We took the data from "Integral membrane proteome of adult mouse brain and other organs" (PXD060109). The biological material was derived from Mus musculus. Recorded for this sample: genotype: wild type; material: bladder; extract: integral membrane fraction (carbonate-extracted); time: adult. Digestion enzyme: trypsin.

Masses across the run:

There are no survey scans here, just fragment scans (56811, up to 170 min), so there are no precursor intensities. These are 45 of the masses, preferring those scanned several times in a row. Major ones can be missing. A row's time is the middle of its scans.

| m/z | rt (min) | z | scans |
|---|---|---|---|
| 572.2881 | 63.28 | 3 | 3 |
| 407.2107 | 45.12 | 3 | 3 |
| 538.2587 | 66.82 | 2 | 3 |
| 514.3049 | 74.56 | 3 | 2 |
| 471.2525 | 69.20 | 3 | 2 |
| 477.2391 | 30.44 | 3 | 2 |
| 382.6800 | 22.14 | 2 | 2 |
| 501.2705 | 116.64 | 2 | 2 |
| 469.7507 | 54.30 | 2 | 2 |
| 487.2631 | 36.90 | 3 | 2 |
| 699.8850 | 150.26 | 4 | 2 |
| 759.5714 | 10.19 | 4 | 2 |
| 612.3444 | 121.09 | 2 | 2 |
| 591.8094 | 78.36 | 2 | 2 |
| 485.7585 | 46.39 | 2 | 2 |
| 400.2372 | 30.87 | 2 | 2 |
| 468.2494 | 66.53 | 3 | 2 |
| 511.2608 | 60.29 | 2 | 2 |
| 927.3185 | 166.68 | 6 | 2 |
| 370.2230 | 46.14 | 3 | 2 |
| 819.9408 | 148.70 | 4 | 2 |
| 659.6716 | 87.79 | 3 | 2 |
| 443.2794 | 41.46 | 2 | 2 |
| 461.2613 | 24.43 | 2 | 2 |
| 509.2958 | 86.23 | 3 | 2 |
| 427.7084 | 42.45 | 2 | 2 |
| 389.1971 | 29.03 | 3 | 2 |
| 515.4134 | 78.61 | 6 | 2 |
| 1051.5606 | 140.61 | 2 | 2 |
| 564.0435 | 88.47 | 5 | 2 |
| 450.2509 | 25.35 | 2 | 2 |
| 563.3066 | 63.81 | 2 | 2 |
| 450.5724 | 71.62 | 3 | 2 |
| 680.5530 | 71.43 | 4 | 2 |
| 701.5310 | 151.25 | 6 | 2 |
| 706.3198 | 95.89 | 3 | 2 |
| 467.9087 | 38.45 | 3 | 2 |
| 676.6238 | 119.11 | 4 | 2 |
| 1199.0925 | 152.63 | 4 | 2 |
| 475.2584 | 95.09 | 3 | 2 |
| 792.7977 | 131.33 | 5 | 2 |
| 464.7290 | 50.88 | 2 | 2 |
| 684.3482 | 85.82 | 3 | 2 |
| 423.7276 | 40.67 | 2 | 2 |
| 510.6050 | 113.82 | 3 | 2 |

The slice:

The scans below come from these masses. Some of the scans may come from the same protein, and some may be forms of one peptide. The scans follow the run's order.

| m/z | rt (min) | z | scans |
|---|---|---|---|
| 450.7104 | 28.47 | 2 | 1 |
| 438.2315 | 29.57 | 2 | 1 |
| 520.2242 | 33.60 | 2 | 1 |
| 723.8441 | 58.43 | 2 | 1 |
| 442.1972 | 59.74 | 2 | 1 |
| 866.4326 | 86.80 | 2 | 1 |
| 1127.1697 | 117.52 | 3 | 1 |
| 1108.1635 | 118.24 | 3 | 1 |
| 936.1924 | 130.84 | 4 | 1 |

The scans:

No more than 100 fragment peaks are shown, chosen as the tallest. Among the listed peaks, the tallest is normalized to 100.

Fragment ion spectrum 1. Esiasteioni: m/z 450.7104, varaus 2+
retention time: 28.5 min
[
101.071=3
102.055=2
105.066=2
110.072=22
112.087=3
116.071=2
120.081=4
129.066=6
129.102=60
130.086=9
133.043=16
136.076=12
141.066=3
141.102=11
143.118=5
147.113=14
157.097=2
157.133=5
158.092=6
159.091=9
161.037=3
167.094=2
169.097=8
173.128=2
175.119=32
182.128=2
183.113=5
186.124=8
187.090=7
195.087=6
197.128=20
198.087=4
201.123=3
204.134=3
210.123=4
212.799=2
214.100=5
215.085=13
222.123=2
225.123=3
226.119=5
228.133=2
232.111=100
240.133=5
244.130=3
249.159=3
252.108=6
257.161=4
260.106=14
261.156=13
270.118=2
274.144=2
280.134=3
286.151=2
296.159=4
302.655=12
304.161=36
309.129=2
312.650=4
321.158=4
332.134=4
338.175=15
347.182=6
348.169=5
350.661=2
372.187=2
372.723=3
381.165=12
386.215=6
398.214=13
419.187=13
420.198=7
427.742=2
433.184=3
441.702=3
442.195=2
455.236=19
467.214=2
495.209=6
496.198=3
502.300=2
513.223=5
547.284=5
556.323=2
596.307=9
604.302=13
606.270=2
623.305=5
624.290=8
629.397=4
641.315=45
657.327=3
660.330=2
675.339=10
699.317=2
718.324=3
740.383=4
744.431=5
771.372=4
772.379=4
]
Best candidate: C[Carbamidomethyl]VWGHNK
Probability correct: 0.99
Protein: Peptidase inhibitor 16 (Pi16, Q9ET66)
Annotated peaks: a2 232.111 | y1-H2O 129.102 | y5 641.315 | imm H 110.072 | y4 455.236 | a1 133.043 | b2 260.106 | y1 147.113 | y2 261.156 | y3 398.214 | int. WGH 381.165 | imm W 159.091 | y1-NH3 130.086 | y5-NH3 624.290 | int. WGHN 495.209 | y6 740.383 | y5++ 321.158 | y5-NH3++ 312.650 | parent-H2O++ 441.702 | y2-NH3 244.130 | parent-NH3++ 442.195 | int. GHN 309.129

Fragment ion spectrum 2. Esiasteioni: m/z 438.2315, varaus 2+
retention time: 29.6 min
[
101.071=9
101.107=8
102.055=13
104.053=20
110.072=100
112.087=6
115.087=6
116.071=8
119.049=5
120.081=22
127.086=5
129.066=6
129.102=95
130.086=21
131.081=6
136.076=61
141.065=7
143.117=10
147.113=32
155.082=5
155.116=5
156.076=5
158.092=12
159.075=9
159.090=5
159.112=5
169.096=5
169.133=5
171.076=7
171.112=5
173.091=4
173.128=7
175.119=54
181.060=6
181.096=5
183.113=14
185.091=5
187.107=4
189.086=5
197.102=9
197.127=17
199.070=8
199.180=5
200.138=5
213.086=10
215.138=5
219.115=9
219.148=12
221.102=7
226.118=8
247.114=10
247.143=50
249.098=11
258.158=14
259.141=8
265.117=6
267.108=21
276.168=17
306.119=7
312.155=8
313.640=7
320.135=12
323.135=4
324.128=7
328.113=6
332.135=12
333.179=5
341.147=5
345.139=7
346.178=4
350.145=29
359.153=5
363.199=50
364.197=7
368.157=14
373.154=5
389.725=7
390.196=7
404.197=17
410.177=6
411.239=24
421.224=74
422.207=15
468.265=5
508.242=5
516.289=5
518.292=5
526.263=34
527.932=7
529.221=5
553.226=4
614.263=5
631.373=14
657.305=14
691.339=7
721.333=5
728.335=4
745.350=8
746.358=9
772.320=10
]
Best candidate: unassigned

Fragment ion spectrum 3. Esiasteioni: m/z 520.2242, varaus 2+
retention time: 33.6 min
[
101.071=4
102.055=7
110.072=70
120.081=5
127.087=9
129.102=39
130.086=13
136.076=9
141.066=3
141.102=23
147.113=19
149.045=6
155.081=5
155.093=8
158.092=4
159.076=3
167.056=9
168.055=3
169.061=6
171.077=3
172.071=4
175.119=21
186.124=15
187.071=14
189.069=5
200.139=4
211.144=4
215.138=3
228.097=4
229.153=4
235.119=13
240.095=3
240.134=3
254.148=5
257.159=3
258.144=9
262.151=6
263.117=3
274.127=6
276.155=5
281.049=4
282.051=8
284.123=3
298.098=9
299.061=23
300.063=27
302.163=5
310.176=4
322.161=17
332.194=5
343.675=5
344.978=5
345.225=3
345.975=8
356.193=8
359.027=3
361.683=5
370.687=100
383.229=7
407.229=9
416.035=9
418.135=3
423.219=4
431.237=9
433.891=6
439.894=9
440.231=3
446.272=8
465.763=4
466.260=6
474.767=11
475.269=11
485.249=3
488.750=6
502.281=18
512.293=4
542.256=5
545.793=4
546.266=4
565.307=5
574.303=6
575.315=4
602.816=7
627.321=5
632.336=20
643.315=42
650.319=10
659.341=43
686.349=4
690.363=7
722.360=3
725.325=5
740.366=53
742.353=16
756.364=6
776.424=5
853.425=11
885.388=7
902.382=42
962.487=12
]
Best candidate: HC[Carbamidomethyl]QEFYR
Probability correct: 0.95
Protein: Caspase recruitment domain-containing protein 19 (Card19, Q9D1I2)
Annotated peaks: imm H 110.072 | y6 902.382 | y1 175.119 | y5 742.353 | imm Y 136.076 | b2 298.098 | imm E 102.055 | imm F 120.081 | y5-NH3 725.325 | imm Q 101.071 | y1-NH3 158.092 | y3 485.249

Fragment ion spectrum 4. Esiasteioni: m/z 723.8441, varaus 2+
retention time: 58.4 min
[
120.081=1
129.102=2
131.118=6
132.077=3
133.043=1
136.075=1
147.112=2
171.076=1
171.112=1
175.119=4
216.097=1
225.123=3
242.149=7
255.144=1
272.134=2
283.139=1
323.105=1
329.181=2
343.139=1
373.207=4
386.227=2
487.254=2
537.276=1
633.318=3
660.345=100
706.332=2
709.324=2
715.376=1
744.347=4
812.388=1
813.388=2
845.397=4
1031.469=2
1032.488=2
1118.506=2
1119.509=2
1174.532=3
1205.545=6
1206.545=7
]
Best candidate: LQSSWTGAENPEK
Probability correct: 0.99
Protein: Peptidase inhibitor 16 (Pi16, Q9ET66)
Annotated peaks: b2 242.149 | y11 13C 1206.545 | y11 1205.545 | y7 744.347 | y3 373.207 | y8 845.397 | b2-NH3 225.123 | y4 487.254 | b8-H2O 813.388 | b3 329.181 | y1 147.112 | y9 1031.469 | y10 13C 1119.509 | y1-H2O 129.102 | y10 1118.506

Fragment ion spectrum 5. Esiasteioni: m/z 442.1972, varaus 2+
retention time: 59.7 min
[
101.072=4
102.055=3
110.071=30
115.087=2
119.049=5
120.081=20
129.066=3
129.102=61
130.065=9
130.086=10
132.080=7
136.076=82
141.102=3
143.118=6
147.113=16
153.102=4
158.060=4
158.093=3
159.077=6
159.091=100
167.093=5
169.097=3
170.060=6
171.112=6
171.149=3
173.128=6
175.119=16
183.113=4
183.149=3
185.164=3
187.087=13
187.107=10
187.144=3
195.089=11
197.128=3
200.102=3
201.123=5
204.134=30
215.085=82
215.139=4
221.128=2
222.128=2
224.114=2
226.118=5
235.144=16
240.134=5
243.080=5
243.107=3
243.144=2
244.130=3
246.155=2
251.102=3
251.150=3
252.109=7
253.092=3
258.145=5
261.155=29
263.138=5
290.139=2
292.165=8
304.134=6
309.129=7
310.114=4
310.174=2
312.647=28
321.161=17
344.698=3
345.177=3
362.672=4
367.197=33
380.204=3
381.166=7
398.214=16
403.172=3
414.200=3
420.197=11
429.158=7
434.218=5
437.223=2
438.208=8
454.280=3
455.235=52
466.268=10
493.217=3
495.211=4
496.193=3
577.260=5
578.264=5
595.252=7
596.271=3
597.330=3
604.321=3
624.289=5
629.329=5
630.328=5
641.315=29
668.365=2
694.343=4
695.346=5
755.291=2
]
Compared with scan 1, this peptide measures about 17.03 Da lighter. The peaks in common include that scan's y1, y2, y3, y4, y5 and y5++. Moved by the same mass: scan 1's b2 to 243.080.
Best candidate: C[Pyro-carbamidomethyl]VWGHNK
Probability correct: 0.75
Alternatives: none of these [0.25]
Protein: Peptidase inhibitor 16 (Pi16, Q9ET66), if the peptide is right
Annotated peaks: imm W 159.091 | a2 215.085 | y1-H2O 129.102 | y4 455.235 | imm H 110.071 | y2 261.155 | y5 641.315 | y5-NH3++ 312.647 | y5++ 321.161 | y1 147.113 | y3 398.214 | int. GH 195.089 | y1-NH3 130.086 | y4-NH3 438.208 | int. HN 252.109 | int. GHN 309.129 | int. WGH 381.166 | b3 429.158 | y5-NH3 624.289 | b2 243.080 | int. GH-CO 167.093 | int. WGHN 495.211 | y2-NH3 244.130 | y3-H2O 380.204 | y4-H2O 437.223 | y2-H2O 243.144 | int. HN-CO 224.114

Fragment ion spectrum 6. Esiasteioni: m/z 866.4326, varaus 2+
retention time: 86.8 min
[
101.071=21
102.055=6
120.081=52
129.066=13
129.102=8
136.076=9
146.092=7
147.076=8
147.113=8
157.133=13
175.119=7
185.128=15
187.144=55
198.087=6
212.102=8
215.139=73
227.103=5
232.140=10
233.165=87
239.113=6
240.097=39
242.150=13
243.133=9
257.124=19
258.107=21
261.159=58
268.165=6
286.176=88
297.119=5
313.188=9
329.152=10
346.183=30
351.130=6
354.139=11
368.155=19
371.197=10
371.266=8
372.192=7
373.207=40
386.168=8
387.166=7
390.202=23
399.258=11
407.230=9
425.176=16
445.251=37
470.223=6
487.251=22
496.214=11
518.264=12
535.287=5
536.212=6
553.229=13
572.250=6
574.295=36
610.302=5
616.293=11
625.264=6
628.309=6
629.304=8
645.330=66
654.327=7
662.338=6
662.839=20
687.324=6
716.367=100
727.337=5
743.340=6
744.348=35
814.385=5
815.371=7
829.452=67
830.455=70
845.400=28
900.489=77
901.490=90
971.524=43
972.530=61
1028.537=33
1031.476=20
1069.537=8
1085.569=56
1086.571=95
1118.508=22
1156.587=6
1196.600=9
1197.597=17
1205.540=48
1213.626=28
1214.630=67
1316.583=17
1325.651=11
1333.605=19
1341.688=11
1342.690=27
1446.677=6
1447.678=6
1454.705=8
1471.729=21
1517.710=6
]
Relative to scan 4, this peptide measures about 285.18 Da heavier. Shared peaks include that scan's y1, y3, y4, y7, y8, y9, y10 and y11.
Best candidate: TLALQSSWTGAENPEK
Probability correct: 0.99
Protein: Peptidase inhibitor 16 (Pi16, Q9ET66)
Annotated peaks: b3 286.176 | b2 215.139 | a2 187.144 | y11 1205.540 | y3 373.207 | int. GAE-H2O 240.097 | y7 744.348 | y8 845.400 | y10 1118.508 | y4 487.251 | int. GAE 258.107 | imm Q 101.071 | y9 1031.476 | y12 1333.605 | y12-NH3 1316.583 | b4 399.258 | y5 616.293 | int. ALQ 313.188 | y1-H2O 129.102 | y1 147.113 | a4 371.266 | y13 13C 1447.678 | b3-H2O 268.165 | y6 687.324 | y14 1517.710 | y4-NH3 470.223 | imm E 102.055 | y13 1446.677

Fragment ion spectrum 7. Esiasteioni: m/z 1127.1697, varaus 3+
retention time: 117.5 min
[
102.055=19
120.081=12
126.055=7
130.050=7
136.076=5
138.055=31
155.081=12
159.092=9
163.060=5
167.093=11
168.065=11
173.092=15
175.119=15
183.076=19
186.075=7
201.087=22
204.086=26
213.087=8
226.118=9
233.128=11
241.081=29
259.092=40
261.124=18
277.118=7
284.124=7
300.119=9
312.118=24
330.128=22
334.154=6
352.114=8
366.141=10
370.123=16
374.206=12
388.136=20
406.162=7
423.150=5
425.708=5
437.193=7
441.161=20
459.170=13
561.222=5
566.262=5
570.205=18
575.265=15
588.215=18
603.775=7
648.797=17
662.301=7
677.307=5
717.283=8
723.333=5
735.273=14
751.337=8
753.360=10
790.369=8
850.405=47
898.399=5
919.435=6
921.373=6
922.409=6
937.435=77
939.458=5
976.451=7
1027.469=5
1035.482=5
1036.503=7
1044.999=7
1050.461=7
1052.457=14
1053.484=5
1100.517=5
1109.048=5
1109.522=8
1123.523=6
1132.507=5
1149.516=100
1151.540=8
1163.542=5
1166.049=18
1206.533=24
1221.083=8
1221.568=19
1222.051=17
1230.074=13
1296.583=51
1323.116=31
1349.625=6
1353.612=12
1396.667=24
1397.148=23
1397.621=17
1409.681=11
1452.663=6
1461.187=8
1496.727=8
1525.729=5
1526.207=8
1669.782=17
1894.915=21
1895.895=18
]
Best candidate: EAEEEFWQNQH[Carbamidomethyl]PQPYIFPDSPGGTSFER
Probability correct: 0.70
Alternatives: none of these [0.30]
Protein: NADH dehydrogenase [ubiquinone] 1 beta subcomplex subunit 9 (Ndufb9, Q9CQJ8), if the peptide is right
Annotated peaks: y11 1149.516 | y9 937.435 | y12 1296.583 | y8 850.405 | int. EE 259.092 | y22++ 1323.116 | int. EE-H2O 241.081 | b3-H2O 312.118 | y23++ 1396.667 | b3 330.128 | b2 201.087 | y17 1894.915 | b4-H2O 441.161 | int. EEE 388.136 | b2-H2O 183.076 | y21-NH3++ 1221.568 | a1 102.055 | y20++ 1166.049 | b5-H2O 570.205 | y4-NH3++ 261.124 | b5 588.215 | b19++ 1222.051 | y15 1669.782 | y12++ 648.797 | int. EEE-H2O 370.123 | y1 175.119 | a2 173.092 | y11++ 575.265 | y10 1052.457 | b6 735.273 | y21++ 1230.074 | b4 459.170 | int. PG 155.081 | imm F 120.081 | int. PYI 374.206 | y13 1409.681 | y7 753.360 | imm W 159.092 | int. PDS 300.119 | y3++ 226.118 | int. PD 213.087 | y21-H2O++ 1221.083 | b6-H2O 717.283 | y24++ 1461.187 | int. NQH[Carbamidomethyl] 437.193 | y18++ 1044.999 | int. EF 277.118 | int. EEF 406.162 | y9-H2O 919.435 | b7 921.373 | y24-NH3++ 1452.663 | int. FW 334.154 | y19-NH3++ 1100.517 | imm Y 136.076 | y11-H2O++ 566.262 | y8++ 425.708 | y11-NH3 1132.507

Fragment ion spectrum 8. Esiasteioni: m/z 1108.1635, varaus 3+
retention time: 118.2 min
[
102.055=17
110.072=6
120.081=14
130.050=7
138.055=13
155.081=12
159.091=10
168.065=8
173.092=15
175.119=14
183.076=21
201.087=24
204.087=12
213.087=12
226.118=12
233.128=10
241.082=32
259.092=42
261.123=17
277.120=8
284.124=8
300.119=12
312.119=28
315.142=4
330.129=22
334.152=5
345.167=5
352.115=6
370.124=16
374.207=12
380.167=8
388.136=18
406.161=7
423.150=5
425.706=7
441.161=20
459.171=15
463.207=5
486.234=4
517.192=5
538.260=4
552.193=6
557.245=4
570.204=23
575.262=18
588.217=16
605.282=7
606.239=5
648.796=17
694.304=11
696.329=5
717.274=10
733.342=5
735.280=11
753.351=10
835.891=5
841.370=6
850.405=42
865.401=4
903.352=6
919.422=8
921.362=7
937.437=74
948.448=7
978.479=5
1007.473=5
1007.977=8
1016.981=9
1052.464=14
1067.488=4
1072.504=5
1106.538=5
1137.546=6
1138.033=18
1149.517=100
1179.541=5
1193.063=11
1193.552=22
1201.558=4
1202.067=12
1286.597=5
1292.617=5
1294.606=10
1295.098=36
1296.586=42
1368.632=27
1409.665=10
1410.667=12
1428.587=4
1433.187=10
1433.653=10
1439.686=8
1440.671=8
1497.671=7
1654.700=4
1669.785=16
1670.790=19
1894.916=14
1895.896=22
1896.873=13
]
Best candidate: EAEEEFWQNQHPQPYIFPDSPGGTSFER
Probability correct: 0.99
Protein: NADH dehydrogenase [ubiquinone] 1 beta subcomplex subunit 9 (Ndufb9, Q9CQJ8)
Annotated peaks: y11 1149.517 | y9 937.437 | y8 850.405 | int. EE 259.092 | y12 1296.586 | int. EE-H2O 241.082 | b3-H2O 312.119 | b2 201.087 | b5-H2O 570.204 | b3 330.129 | b2-H2O 183.076 | b4-H2O 441.161 | y15 13C 1670.790 | y11++ 575.262 | int. EEE 388.136 | y12++ 648.796 | a1 102.055 | y4-NH3++ 261.123 | int. EEE-H2O 370.124 | b5 588.217 | y15 1669.785 | b4 459.171 | a2 173.092 | imm F 120.081 | y10 1052.464 | y1 175.119 | int. PYI 374.207 | int. PDS 300.119 | y3++ 226.118 | int. PD 213.087 | int. PG 155.081 | y13 13C 1410.667 | b6 735.280 | y22++ 1294.606 | y7 753.351 | b6-H2O 717.274 | y13 1409.665 | imm W 159.091 | y18-NH3++ 1007.977 | int. NQH 380.167 | y9-H2O 919.422 | int. EF 277.120 | int. EEF 406.161 | y8++ 425.706 | b7 921.362 | imm H 110.072 | b7-H2O 903.352 | int. FW 334.152 | y18-H2O++ 1007.473 | y6 696.329 | y4 538.260 | b11 1428.587 | int. PQPY 486.234 | int. WQNQ 557.245 | int. WQ 315.142 | y21++ 1201.558

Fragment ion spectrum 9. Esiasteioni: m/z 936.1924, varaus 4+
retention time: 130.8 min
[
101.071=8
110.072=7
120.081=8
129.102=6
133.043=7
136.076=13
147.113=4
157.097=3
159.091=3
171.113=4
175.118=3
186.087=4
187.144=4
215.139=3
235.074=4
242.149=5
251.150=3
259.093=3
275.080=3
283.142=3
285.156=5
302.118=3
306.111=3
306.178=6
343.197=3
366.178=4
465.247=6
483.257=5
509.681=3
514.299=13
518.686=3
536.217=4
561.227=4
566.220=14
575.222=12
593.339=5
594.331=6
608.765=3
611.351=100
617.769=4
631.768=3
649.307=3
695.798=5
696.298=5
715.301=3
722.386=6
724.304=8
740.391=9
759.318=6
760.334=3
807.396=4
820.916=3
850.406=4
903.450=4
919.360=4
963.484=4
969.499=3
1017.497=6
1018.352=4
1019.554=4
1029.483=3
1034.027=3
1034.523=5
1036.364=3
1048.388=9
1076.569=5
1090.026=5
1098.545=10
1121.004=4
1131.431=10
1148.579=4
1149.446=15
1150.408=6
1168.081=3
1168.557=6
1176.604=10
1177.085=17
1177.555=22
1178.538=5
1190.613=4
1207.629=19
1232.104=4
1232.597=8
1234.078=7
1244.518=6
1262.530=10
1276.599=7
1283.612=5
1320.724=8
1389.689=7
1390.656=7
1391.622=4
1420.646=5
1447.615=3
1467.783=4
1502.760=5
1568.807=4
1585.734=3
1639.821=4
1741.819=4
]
Best candidate: IGC[Carbamidomethyl]GSHFC[Carbamidomethyl]ETLQGVEEANIHLLVC[Carbamidomethyl]NYEPPGNVK
Probability correct: 0.99
Protein: Peptidase inhibitor 16 (Pi16, Q9ET66)
Annotated peaks: y6 611.351 | b10 1149.446 | b10-H2O++ 566.220 | imm Y 136.076 | y5 514.299 | b10++ 575.222 | b11 1262.530 | y21++ 1176.604 | b10-H2O 1131.431 | y19++ 1098.545 | y7 740.391 | b9 1048.388 | b13++ 724.304 | y22-NH3++ 13C 1232.597 | imm F 120.081 | imm Q 101.071 | y12 1389.689 | imm H 110.072 | y11 1276.599 | imm C(cam) 133.043 | y6-NH3 594.331 | int. PPGNV 465.247 | y7-H2O 722.386 | b11-H2O 1244.518 | y1-H2O 129.102 | y9 1017.497 | y6++ 306.178 | b7 759.318 | b12++ 13C 696.298 | y19-NH3++ 1090.026 | y18++ 13C 1034.523 | y13 1502.760 | int. LQ 242.149 | b12++ 695.798 | int. QGV 285.156 | b8 919.360 | y14 1639.821 | int. TL-CO 187.144 | int. PPGN 366.178 | y22-NH3++ 1232.104 | y1 147.113 | y8 903.450 | int. QG 186.087 | b2 171.113 | y18++ 1034.027 | b11++ 631.768 | int. C[Carbamidomethyl]N 275.080 | b13 1447.615 | int. IH 251.150 | y17++ 969.499 | y21-NH3++ 1168.081 | int. TL 215.139 | int. GV 157.097 | int. EE 259.093 | b13-H2O++ 715.301 | y3-NH3 343.197

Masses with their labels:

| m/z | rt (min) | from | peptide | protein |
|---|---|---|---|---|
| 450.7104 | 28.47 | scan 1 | C[Carbamidomethyl]VWGHNK | Pi16 |
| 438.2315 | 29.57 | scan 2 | unknown | - |
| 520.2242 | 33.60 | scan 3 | HC[Carbamidomethyl]QEFYR | Card19 |
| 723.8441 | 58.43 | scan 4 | LQSSWTGAENPEK | Pi16 |
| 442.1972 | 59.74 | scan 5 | C[Pyro-carbamidomethyl]VWGHNK (uncertain) | Pi16, if the peptide is right |
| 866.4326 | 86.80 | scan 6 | TLALQSSWTGAENPEK | Pi16 |
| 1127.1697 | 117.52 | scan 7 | EAEEEFWQNQH[Carbamidomethyl]PQPYIFPDSPGGTSFER (uncertain) | Ndufb9, if the peptide is right |
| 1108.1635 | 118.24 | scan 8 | EAEEEFWQNQHPQPYIFPDSPGGTSFER | Ndufb9 |
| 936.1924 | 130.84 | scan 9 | IGC[Carbamidomethyl]GSHFC[Carbamidomethyl]ETLQGVEEANIHLLVC[Carbamidomethyl]NYEPPGNVK | Pi16 |

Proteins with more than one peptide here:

- Scans 1, 4, 6 and 9: 4 peptides of Peptidase inhibitor 16 (Pi16, Q9ET66). These scans cover residues 76-82, 142-174 and 453-468 of its 498 residues. Scan 5 may belong here too.